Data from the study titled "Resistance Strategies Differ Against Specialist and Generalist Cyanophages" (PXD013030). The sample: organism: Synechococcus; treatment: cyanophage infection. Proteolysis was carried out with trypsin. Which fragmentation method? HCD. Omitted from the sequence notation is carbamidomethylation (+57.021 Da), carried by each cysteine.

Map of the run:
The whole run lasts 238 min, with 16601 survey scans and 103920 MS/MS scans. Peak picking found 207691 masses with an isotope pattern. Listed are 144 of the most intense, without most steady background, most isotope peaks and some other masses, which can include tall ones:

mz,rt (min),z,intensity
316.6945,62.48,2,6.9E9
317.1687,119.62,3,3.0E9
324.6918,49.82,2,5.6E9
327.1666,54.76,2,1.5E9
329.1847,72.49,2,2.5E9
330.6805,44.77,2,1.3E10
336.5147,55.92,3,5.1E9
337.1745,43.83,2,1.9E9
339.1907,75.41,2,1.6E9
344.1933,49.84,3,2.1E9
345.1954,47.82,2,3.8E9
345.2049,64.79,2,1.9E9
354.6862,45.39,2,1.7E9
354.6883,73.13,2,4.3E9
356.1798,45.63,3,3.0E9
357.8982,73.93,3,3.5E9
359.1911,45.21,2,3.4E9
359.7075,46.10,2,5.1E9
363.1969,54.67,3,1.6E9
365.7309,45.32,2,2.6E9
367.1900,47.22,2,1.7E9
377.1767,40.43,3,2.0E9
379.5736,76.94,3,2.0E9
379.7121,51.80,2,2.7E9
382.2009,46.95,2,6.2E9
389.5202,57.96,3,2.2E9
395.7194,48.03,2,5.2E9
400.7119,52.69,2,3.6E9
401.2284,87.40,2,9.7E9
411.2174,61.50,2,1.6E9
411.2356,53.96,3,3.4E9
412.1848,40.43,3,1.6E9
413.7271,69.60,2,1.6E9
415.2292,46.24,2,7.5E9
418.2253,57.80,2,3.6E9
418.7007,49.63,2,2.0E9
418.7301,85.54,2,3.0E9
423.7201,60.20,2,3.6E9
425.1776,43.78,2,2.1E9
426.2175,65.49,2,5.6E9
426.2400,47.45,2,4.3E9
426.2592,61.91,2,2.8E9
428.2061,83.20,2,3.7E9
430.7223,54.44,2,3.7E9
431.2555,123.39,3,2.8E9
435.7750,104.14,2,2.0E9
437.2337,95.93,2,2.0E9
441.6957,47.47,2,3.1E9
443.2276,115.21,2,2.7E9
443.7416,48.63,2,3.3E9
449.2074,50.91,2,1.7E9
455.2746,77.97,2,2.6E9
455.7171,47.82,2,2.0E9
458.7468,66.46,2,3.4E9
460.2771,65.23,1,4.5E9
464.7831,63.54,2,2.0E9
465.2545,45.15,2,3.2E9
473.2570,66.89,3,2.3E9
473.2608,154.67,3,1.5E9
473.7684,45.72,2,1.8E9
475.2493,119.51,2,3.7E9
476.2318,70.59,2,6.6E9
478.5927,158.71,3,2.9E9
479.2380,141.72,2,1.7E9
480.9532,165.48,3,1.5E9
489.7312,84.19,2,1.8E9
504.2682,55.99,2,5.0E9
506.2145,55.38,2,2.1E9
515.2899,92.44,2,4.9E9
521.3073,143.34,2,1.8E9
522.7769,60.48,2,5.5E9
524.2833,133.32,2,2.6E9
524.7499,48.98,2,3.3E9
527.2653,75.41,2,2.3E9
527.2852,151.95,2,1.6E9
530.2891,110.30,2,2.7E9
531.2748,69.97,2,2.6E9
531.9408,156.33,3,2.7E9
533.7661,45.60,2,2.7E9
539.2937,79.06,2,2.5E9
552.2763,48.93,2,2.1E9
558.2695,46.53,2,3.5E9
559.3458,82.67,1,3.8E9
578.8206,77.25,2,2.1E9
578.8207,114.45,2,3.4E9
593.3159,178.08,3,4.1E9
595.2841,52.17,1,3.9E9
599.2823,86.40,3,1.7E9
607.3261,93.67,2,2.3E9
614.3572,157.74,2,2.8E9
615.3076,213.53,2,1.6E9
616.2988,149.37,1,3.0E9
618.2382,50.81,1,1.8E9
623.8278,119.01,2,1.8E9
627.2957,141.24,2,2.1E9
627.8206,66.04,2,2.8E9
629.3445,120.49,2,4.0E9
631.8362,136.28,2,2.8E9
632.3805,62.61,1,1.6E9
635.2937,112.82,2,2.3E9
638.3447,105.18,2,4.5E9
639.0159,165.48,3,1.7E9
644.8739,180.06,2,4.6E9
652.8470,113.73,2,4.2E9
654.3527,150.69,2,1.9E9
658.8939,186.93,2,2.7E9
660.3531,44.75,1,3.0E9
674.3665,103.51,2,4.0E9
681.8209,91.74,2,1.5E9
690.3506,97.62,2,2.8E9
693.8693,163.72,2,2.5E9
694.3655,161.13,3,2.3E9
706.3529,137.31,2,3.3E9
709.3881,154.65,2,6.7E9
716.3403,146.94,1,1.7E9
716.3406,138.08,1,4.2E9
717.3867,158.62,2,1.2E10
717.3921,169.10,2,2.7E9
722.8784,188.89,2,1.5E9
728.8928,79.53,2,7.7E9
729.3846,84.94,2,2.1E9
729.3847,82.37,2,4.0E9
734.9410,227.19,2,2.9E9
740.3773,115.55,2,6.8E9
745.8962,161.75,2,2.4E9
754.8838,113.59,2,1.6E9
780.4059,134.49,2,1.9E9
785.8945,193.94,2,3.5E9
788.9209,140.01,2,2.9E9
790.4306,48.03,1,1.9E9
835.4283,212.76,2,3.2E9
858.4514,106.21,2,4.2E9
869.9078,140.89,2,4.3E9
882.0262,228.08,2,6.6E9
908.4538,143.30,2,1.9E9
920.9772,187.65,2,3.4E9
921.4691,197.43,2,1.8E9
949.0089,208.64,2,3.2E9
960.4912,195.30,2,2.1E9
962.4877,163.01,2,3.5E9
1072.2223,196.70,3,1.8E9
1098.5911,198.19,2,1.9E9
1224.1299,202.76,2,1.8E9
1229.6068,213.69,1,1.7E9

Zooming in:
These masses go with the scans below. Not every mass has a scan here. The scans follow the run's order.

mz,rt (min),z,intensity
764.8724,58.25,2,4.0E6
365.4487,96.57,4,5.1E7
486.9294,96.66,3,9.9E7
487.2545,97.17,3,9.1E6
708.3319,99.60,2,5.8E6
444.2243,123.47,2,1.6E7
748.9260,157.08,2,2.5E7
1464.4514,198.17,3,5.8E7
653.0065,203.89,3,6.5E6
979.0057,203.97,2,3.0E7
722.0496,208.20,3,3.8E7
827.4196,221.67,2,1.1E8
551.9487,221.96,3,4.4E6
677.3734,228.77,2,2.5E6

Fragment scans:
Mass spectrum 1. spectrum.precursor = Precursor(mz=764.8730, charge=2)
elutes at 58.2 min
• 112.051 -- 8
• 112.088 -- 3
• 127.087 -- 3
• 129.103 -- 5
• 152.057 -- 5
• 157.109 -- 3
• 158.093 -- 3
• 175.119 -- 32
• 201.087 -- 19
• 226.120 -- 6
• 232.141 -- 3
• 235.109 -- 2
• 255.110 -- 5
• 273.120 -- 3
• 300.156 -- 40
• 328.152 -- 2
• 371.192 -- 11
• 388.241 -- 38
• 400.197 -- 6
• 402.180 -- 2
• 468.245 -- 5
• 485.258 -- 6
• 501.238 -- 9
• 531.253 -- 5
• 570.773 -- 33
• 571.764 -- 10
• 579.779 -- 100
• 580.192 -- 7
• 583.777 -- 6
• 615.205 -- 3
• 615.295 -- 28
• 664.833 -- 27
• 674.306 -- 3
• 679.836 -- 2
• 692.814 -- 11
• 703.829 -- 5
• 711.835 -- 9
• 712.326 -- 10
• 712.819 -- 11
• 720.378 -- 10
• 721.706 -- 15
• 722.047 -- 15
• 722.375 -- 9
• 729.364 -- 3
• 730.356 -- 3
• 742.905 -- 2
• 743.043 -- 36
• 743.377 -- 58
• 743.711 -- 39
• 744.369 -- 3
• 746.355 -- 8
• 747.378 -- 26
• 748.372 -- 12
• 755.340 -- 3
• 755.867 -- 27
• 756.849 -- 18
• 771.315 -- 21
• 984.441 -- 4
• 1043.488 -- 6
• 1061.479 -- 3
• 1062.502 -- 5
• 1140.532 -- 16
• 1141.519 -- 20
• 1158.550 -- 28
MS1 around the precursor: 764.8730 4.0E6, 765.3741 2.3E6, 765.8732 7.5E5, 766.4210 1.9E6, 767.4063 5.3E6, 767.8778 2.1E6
Call: AEVAPPSETSGN[Deamidated]GRR (90%)
Fragment assignments: imm(R-NH3) = 112.088 | y1-H2O = 157.109 | y1-NH3 = 158.093 | y1 = 175.119 | b2 = 201.087 | b3 = 300.156 | b4 = 371.192 | y3 = 388.241 | b5 = 468.245 | y4-H2O = 485.258 | y10++ = 531.253 | y11-H2O++ = 570.773 | y11++ = 579.779 | y12++ = 615.295 | y13++ = 664.833 | y7-H2O = 730.356 | y7 = 748.372 | precursor-H2O++ = 755.867 | y10-H2O = 1043.488 | y11-H2O = 1140.532 | y11 = 1158.550

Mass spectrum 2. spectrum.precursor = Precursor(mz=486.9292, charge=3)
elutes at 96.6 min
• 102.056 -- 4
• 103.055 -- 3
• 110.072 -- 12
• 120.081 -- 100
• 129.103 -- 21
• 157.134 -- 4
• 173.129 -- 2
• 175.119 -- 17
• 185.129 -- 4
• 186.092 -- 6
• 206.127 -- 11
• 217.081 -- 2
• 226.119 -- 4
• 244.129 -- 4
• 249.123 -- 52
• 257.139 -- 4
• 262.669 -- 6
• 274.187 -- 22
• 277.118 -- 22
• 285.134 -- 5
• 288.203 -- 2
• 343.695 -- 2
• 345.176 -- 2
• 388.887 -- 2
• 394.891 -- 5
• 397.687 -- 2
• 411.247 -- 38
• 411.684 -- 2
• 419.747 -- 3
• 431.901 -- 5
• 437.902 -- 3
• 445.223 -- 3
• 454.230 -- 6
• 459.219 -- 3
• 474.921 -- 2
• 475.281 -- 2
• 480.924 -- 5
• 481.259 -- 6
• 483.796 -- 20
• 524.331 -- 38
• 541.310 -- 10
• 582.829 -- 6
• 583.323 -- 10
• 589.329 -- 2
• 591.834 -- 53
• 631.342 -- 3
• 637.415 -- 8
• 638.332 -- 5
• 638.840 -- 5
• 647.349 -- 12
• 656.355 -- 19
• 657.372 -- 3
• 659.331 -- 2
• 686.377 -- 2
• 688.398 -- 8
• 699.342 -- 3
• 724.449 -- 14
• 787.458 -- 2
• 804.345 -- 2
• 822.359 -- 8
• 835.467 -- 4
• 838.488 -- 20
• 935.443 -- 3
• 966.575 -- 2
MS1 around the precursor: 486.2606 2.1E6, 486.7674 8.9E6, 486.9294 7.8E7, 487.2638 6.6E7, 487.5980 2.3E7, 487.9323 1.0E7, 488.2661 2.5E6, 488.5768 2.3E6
Call: FETDKNSLLHVR (99%)
Fragment assignments: imm(E) = 102.056 | imm(H) = 110.072 | imm(F) = 120.081 | y1 = 175.119 | y3++ = 206.127 | TD internal = 217.081 | DK internal = 244.129 | a2 = 249.123 | y4++ = 262.669 | y2 = 274.187 | b2 = 277.118 | TDK internal = 345.176 | y10+++ = 394.891 | y3 = 411.247 | b7++ = 411.684 | y7++ = 419.747 | y11+++ = 437.902 | b8-H2O++ = 459.219 | y8-NH3++ = 475.281 | precursor-H2O+++ = 480.924 | precursor-H2O+++ M+1 = 481.259 | y8++ = 483.796 | y4 = 524.331 | y9++ = 541.310 | y10-H2O++ = 582.829 | y10-NH3++ = 583.323 | y10++ = 591.834 | y5 = 637.415 | y11-H2O++ = 647.349 | y11++ = 656.355 | y6 = 724.449 | b7-H2O = 804.345 | b7 = 822.359 | y7 = 838.488 | b8 = 935.443
Further peaks fit a co-eluting peptide: HFVSLDVR, 2+, precursor 486.77. Ions: b2 = 285.134 | y5 = 589.329 | y6 = 688.398 | b6 = 699.342 | y7 = 835.467

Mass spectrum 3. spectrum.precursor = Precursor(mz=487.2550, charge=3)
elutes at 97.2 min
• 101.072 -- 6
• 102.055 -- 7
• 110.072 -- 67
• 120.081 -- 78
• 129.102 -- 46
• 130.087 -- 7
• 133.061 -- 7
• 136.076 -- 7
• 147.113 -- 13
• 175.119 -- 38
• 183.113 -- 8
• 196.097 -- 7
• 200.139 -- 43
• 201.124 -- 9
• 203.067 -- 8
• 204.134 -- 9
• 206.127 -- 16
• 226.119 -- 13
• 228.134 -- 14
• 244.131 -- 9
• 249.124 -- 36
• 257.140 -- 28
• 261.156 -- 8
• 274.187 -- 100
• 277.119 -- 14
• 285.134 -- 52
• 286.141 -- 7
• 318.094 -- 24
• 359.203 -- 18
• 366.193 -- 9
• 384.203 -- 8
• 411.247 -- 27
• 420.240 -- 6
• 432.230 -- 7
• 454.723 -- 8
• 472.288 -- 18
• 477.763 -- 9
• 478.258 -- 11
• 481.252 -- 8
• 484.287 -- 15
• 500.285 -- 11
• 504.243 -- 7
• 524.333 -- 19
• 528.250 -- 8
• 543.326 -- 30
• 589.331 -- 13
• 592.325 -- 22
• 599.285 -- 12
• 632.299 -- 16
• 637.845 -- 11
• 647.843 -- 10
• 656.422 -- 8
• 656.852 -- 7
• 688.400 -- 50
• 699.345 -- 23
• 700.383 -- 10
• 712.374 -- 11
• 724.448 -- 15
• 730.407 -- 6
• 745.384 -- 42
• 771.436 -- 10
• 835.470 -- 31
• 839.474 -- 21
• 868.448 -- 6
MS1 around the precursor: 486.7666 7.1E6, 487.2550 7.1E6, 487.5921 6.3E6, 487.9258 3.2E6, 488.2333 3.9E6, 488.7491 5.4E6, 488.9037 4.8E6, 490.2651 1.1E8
Relative to scan 2, the neutral mass is about 0.98 Da heavier. The peaks in common include that scan's b2, y1, y2, y3, y3++, y4 and y6. Moved by the same mass, divided by the ion's charge: scan 2's y7 to 839.474, y7++ to 420.240, y8++ to 484.287, y10++ to 592.325, y11++ to 656.852.
Call: FETDKN[Deamidated]SLLHVR (99%)
Fragment assignments: imm(E) = 102.055 | imm(H) = 110.072 | imm(F) = 120.081 | y1 = 175.119 | SL-H2O internal = 183.113 | SL internal = 201.124 | N[Deamidated]S internal = 203.067 | y3++ = 206.127 | DK internal = 244.131 | a2 = 249.124 | y2 = 274.187 | b2 = 277.119 | y3 = 411.247 | y7++ = 420.240 | precursor-H2O+++ = 481.252 | y8++ = 484.287 | y4 = 524.333 | y10++ = 592.325 | y11-H2O++ = 647.843 | y11++ = 656.852 | y6 = 724.448 | y7 = 839.474

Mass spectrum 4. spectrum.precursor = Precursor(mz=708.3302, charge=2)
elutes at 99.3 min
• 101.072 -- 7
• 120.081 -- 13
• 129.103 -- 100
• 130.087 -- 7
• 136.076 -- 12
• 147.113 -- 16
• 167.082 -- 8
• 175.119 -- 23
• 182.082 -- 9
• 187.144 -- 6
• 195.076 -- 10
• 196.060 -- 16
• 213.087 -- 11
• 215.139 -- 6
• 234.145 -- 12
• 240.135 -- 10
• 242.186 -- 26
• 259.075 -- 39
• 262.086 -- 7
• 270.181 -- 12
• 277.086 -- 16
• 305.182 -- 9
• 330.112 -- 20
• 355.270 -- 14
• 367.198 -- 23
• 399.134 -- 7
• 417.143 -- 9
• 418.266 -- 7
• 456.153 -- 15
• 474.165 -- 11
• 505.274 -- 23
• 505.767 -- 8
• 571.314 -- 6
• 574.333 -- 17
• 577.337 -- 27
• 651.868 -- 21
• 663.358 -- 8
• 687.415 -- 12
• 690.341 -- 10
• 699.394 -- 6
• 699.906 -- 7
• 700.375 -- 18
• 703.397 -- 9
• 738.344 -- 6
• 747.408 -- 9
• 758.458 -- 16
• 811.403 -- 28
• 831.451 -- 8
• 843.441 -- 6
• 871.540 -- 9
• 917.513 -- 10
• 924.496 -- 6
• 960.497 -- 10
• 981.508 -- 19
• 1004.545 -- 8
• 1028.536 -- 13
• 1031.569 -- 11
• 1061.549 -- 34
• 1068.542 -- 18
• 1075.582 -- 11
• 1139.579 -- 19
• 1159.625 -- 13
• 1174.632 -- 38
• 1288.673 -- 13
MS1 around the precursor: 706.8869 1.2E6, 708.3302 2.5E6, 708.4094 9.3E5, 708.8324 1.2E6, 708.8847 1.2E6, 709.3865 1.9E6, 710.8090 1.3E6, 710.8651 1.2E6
Call: EM[Oxidation]ASGLSM[Oxidation]PIGYK (99%)
Fragment assignments: y1-H2O = 129.103 | y1-NH3 = 130.087 | imm(Y) = 136.076 | y1 = 147.113 | b2-CH4SO = 213.087 | b2-H2O = 259.075 | b2 = 277.086 | b3-H2O = 330.112 | y3 = 367.198 | b4-H2O = 417.143 | b5-H2O = 474.165 | y5 = 577.337 | y7-CH4SO = 747.408 | y7 = 811.403 | y9-CH4SO = 917.513 | y8 = 924.496 | y9 = 981.508 | y10-CH4SO = 1004.545 | y10 = 1068.542 | y11-CH4SO = 1075.582 | y11 = 1139.579
Further peaks fit a co-eluting peptide: KEQCLALGTQLR, 2+, precursor 708.88. Ions: y1 = 175.119 | y5 = 574.333 | y6 = 687.415 | y7 = 758.458 | b7 = 843.441 | y8 = 871.540 | y9 = 1031.569 | y10 = 1159.625 | y11 = 1288.673

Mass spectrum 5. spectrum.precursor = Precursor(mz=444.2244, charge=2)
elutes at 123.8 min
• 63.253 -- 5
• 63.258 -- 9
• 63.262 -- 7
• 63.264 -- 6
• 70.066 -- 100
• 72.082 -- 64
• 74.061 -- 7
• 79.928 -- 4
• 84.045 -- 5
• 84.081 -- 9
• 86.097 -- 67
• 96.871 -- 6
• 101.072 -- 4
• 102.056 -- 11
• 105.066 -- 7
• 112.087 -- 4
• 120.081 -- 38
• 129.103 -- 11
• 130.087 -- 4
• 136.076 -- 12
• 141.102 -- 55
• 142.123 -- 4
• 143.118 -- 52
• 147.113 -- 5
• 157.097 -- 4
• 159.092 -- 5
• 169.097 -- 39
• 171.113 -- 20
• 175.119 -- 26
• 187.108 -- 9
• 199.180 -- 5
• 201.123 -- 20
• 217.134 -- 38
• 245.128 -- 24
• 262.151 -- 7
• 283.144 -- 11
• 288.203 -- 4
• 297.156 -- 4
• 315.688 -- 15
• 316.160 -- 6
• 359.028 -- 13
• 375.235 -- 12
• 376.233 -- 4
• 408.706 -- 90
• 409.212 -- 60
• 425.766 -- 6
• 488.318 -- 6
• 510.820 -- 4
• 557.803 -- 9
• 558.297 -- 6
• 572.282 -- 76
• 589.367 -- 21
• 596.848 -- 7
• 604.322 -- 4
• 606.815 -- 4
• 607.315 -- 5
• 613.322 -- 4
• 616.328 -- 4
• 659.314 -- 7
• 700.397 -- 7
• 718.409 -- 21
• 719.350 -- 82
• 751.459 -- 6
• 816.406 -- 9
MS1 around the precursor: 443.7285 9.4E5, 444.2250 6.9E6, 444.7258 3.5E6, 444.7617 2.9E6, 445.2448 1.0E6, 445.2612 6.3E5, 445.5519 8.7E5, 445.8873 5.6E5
Call: APFYFSR (99%)
Fragment assignments: imm(P) = 70.066 | imm(R-NH3) = 112.087 | imm(F) = 120.081 | imm(Y) = 136.076 | a2 = 141.102 | b2 = 169.097 | y1 = 175.119 | PF-CO internal = 217.134 | PF internal = 245.128 | y2 = 262.151 | y6++ = 408.706 | y4 = 572.282 | y5 = 719.350 | y6 = 816.406

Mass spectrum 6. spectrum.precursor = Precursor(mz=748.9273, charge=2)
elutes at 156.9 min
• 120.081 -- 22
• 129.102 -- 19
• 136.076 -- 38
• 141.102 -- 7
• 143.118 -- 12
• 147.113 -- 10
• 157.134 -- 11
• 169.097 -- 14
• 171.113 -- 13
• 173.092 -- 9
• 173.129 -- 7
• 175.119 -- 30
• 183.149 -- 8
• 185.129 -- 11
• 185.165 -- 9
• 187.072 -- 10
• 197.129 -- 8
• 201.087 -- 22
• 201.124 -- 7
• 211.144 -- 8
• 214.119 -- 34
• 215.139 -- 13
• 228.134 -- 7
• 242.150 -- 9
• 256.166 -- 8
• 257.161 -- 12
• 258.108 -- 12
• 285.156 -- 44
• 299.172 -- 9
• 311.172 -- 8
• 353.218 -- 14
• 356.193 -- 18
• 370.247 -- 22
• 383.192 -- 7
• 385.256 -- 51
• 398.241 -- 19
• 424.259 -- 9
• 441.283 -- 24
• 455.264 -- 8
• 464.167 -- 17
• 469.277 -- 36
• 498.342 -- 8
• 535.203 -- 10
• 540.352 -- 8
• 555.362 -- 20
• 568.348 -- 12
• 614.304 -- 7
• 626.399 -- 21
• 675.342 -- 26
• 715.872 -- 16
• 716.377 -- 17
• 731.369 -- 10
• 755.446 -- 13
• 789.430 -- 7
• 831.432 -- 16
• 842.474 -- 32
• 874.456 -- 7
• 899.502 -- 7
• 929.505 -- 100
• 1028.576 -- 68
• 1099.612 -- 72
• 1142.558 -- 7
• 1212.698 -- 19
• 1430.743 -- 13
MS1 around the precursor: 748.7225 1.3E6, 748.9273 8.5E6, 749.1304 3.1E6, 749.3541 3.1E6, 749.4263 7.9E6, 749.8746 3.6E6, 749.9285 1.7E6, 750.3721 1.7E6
Call: GGVALAVSSEAGLPIR (99%)
Fragment assignments: VA-CO internal = 143.118 | AL-CO internal = 157.134 | VA internal = 171.113 | EA-CO internal = 173.092 | y1 = 175.119 | LP-CO internal = 183.149 | AL internal = 185.129 | EA internal = 201.087 | LP internal = 211.144 | b3 = 214.119 | GVA internal = 228.134 | AGL internal = 242.150 | ALA internal = 256.166 | a4 = 257.161 | EAG internal = 258.108 | b4 = 285.156 | a5 = 370.247 | y3 = 385.256 | b5 = 398.241 | a6 = 441.283 | b6 = 469.277 | y4 = 498.342 | a7 = 540.352 | y5 = 555.362 | b7 = 568.348 | y6 = 626.399 | y7 = 755.446 | y8 = 842.474 | y9 = 929.505 | y10 = 1028.576 | y11 = 1099.612 | y12 = 1212.698

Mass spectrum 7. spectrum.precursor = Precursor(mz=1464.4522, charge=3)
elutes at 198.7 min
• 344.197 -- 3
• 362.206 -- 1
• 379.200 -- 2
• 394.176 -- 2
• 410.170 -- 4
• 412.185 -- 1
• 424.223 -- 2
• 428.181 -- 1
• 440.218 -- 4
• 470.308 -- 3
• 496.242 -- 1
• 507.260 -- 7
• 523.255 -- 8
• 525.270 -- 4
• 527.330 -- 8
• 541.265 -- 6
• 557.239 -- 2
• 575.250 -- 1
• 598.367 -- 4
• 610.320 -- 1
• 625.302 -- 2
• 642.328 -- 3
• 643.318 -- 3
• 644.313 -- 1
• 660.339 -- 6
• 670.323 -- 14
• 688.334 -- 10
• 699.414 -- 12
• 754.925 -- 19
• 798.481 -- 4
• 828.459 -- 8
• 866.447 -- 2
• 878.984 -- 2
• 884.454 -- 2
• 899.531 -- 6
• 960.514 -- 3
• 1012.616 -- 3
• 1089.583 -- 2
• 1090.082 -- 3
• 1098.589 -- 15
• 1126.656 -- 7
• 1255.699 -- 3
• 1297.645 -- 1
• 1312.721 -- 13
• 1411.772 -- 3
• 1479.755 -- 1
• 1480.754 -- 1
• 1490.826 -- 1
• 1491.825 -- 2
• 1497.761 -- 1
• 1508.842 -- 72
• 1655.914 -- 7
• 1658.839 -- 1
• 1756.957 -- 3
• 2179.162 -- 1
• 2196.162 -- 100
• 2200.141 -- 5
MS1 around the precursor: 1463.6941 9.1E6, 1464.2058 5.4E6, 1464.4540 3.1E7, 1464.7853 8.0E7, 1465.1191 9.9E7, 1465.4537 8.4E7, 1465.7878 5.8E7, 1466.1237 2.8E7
Call: unidentified

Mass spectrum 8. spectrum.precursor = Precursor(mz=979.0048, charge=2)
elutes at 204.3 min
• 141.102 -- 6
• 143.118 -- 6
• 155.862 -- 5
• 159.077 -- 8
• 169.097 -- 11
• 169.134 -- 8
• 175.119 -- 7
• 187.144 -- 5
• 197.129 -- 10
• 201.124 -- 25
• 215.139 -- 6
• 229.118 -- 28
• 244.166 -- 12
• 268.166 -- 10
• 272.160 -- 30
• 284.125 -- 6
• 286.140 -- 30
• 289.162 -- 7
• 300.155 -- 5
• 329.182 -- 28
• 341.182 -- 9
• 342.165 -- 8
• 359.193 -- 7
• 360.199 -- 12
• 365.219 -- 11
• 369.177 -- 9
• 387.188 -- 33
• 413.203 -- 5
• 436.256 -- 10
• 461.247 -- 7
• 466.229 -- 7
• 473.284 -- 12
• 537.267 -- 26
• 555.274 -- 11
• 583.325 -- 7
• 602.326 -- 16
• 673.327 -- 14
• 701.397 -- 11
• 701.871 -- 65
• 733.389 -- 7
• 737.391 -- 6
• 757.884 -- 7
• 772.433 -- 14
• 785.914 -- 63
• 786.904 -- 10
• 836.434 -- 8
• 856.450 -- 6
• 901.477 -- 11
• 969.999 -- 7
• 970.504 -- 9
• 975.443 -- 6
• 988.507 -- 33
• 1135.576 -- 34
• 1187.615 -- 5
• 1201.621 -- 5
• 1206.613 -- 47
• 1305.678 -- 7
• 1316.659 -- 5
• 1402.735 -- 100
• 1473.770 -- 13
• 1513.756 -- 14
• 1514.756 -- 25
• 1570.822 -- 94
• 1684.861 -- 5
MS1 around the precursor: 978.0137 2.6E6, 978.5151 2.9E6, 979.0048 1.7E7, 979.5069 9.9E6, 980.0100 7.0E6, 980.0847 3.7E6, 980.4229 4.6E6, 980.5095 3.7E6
Call: DLGTPAPVAFSEAVELANR (99%)
Fragment assignments: PA-CO internal = 141.102 | GT internal = 159.077 | PA internal = 169.097 | PV-CO internal = 169.134 | y1 = 175.119 | PV internal = 197.129 | a2 = 201.124 | b2 = 229.118 | APV internal = 268.166 | LGT internal = 272.160 | b3 = 286.140 | y2 = 289.162 | EAV internal = 300.155 | a4 = 359.193 | y3 = 360.199 | PAPV internal = 365.219 | b4-H2O = 369.177 | b4 = 387.188 | PAPVA internal = 436.256 | b5-H2O = 466.229 | y4 = 473.284 | b6-H2O = 537.267 | b6 = 555.274 | PAPVAF internal = 583.325 | y5 = 602.326 | y6 = 701.397 | y13++ = 701.871 | b8-H2O = 733.389 | y14++ = 737.391 | y7 = 772.433 | y15++ = 785.914 | y16++ = 836.434 | y8 = 901.477 | precursor-H2O++ = 969.999 | precursor-H2O++ M+1 = 970.504 | y9 = 988.507 | y10 = 1135.576 | y11 = 1206.613 | y12 = 1305.678 | y13 = 1402.735 | y14 = 1473.770 | y15 = 1570.822

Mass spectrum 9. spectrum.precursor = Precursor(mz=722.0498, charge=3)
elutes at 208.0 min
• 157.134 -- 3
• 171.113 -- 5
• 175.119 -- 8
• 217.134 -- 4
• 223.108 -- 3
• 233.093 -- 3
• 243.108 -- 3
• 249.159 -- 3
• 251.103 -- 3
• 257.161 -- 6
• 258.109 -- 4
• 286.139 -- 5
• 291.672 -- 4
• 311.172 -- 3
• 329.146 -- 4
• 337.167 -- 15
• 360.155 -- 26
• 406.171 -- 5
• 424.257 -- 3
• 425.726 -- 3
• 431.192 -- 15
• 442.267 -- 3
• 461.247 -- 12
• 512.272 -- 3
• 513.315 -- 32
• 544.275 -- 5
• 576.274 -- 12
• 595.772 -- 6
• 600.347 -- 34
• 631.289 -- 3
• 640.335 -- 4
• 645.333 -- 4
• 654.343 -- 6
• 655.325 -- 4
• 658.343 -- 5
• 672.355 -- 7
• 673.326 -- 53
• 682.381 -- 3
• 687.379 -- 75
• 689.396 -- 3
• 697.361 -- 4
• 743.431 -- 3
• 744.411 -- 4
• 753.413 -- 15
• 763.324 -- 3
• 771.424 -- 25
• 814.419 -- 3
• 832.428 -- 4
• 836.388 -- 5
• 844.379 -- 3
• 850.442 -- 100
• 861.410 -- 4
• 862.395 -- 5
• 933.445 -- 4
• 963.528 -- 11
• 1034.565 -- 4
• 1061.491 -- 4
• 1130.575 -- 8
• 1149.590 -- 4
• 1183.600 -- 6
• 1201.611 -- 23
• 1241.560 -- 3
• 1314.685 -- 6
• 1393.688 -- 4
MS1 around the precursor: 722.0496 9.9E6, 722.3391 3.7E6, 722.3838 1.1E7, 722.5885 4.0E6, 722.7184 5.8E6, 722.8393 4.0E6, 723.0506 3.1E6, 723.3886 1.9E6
Call: LGASLTEVPFDAIYSSPLQR (99%)
Fragment assignments: b2 = 171.113 | y1 = 175.119 | YS-CO internal = 223.108 | YS-H2O internal = 233.093 | YS internal = 251.103 | y4++ = 257.161 | y5-H2O++ = 291.672 | b4-H2O = 311.172 | PFD internal = 360.155 | b5-H2O = 424.257 | y7++ = 425.726 | PFDA internal = 431.192 | b5 = 442.267 | y4 = 513.315 | PFDAI internal = 544.275 | y5 = 600.347 | b7-H2O = 654.343 | b7 = 672.355 | y6 = 687.379 | y12++ = 697.361 | a8 = 743.431 | b8-H2O = 753.413 | b8 = 771.424 | y7-H2O = 832.428 | y7 = 850.442 | y8 = 963.528 | y9 = 1034.565 | b11 = 1130.575 | y10 = 1149.590 | b12-H2O = 1183.600 | b12 = 1201.611 | b13 = 1314.685

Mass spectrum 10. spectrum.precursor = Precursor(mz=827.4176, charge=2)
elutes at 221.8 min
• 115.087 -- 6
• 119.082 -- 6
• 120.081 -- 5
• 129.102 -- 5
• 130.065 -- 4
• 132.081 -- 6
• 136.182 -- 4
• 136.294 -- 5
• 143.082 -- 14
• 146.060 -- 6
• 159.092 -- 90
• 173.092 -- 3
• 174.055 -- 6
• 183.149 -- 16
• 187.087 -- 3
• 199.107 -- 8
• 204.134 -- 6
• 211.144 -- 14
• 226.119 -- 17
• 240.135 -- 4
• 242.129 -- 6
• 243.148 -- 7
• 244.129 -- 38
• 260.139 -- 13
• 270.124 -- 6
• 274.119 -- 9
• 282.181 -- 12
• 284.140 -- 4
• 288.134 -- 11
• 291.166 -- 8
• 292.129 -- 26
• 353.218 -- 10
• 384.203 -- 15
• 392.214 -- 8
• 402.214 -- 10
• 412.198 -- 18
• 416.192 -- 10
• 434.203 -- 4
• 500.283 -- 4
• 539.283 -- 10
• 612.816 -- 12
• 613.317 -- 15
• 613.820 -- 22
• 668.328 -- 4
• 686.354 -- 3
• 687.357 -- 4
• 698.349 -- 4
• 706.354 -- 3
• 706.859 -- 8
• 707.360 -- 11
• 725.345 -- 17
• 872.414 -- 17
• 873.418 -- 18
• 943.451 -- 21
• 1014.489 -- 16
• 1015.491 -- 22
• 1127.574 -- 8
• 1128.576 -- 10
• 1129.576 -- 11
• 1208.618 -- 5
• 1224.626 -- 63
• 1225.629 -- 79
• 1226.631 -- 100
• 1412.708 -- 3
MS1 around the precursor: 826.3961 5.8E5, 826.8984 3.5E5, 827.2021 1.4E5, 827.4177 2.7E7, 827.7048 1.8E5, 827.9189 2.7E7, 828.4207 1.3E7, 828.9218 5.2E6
Call: AATWPLAAFGEFTSGK (99%)
Fragment assignments: a2 = 115.087 | imm(F) = 120.081 | y1-H2O = 129.102 | b2 = 143.082 | imm(W) = 159.092 | AT internal = 173.092 | PL-CO internal = 183.149 | y2 = 204.134 | PL internal = 211.144 | b3-H2O = 226.119 | b3 = 244.129 | TW-CO internal = 260.139 | TW-H2O internal = 270.124 | PLA internal = 282.181 | WP internal = 284.140 | TW internal = 288.134 | y3 = 291.166 | PLAA internal = 353.218 | y4 = 392.214 | b4-H2O = 412.198 | PLAAF internal = 500.283 | y5 = 539.283 | y12++ = 612.816 | y12++ M+1 = 613.317 | y12++ M+2 = 613.820 | y6 = 668.328 | y7 = 725.345 | y8 = 872.414 | y8 M+1 = 873.418 | y9 = 943.451 | y10 = 1014.489 | y11 = 1127.574 | y11 M+1 = 1128.576 | y11 M+2 = 1129.576 | y12 = 1224.626 | y12 M+1 = 1225.629 | y12 M+2 = 1226.631

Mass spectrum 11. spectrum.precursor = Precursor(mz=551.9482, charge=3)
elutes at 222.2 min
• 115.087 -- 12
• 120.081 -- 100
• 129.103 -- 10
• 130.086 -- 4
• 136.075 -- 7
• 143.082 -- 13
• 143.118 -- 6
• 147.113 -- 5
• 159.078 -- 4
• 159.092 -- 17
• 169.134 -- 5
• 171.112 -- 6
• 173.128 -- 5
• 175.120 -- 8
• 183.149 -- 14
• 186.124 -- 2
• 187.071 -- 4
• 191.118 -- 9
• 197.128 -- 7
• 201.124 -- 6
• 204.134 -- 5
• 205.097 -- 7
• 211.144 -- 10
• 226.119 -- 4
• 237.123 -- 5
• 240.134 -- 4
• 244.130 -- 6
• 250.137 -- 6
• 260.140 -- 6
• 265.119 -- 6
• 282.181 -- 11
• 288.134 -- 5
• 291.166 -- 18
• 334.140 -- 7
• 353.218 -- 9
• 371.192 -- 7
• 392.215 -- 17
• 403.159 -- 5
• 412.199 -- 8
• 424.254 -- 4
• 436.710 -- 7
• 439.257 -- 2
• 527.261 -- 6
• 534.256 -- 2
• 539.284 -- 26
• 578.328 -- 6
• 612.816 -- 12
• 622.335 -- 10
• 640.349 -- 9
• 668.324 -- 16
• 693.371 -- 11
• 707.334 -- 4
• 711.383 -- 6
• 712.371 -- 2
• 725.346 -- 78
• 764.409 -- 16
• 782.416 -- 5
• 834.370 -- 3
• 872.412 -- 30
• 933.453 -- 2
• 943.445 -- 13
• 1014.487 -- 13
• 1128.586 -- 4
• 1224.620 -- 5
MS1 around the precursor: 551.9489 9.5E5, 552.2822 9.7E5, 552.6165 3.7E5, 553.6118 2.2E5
The same neutral mass as scan 10, in a different charge state and at about the same time. The peaks in common include scan 10's y5, y6, y7, y8, y9, y10, y12 and y12++.
Call: AATWPLAAFGEFTSGK (99%)
Fragment assignments: a2 = 115.087 | imm(F) = 120.081 | y1-H2O = 129.103 | y1-NH3 = 130.086 | b2 = 143.082 | y1 = 147.113 | GE-CO internal = 159.078 | imm(W) = 159.092 | PL-CO internal = 183.149 | y2-H2O = 186.124 | GE internal = 187.071 | y2 = 204.134 | FG internal = 205.097 | PL internal = 211.144 | b3-H2O = 226.119 | b3 = 244.130 | TW-CO internal = 260.140 | PLA internal = 282.181 | TW internal = 288.134 | y3 = 291.166 | FGE internal = 334.140 | PLAA internal = 353.218 | y4 = 392.215 | b4-H2O = 412.199 | y8++ = 436.710 | b5 = 527.261 | y5 = 539.284 | y12++ = 612.816 | b6-H2O = 622.335 | b6 = 640.349 | y6 = 668.324 | b7-H2O = 693.371 | y7-H2O = 707.334 | b7 = 711.383 | y7 = 725.346 | b8-H2O = 764.409 | b8 = 782.416 | y8 = 872.412 | y9 = 943.445 | y10 = 1014.487 | y12 = 1224.620

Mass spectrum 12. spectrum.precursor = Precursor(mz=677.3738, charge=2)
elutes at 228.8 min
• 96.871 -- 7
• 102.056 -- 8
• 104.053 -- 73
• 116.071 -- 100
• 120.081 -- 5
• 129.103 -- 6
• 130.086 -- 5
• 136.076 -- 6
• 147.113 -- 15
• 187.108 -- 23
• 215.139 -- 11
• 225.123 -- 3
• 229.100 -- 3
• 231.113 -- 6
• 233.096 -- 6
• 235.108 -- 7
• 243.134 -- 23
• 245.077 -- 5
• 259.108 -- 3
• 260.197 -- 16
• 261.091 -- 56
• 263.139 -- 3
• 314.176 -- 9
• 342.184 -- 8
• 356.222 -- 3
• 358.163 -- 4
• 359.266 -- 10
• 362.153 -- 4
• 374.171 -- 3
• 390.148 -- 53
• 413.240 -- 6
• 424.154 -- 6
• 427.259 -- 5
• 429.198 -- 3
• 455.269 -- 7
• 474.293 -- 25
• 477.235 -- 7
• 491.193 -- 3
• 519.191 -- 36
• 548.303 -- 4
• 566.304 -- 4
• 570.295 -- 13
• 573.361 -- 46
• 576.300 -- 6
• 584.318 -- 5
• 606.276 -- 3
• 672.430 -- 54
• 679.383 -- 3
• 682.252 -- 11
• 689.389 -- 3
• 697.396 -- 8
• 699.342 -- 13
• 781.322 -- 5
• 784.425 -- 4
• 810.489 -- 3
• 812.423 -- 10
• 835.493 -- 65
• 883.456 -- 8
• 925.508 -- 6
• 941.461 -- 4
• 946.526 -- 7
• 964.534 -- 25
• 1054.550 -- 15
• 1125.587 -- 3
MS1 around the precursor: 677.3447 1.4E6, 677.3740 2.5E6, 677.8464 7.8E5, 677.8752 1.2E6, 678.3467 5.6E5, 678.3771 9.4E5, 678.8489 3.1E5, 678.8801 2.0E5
Call: ELLPMLLDELAP (99%)
Fragment assignments: a1 = 102.056 | imm(M) = 104.053 | y1 = 116.071 | y2 = 187.108 | a2 = 215.139 | b2-H2O = 225.123 | b2 = 243.134 | LPM internal = 342.184 | b3 = 356.222 | LDE internal = 358.163 | DELA internal = 429.198 | LLPM internal = 455.269 | b5-H2O = 566.304 | PMLLD internal = 570.295 | b5 = 584.318 | b6-H2O = 679.383 | b6 = 697.396 | PMLLDE internal = 699.342 | b7 = 810.489 | y8-H2O = 883.456 | b8 = 925.508 | b9 = 1054.550

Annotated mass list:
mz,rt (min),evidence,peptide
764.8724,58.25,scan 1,AEVAPPSETSGN[Deamidated]GRR
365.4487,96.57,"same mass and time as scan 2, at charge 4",FETDKNSLLHVR
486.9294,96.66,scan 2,FETDKNSLLHVR
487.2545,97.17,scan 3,FETDKN[Deamidated]SLLHVR
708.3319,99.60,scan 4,EM[Oxidation]ASGLSM[Oxidation]PIGYK
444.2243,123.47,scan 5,APFYFSR
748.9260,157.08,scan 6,GGVALAVSSEAGLPIR
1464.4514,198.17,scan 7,not assigned
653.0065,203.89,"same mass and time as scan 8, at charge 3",DLGTPAPVAFSEAVELANR
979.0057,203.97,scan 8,DLGTPAPVAFSEAVELANR
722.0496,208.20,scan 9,LGASLTEVPFDAIYSSPLQR
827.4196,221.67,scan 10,AATWPLAAFGEFTSGK
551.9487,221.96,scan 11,AATWPLAAFGEFTSGK
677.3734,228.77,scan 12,ELLPMLLDELAP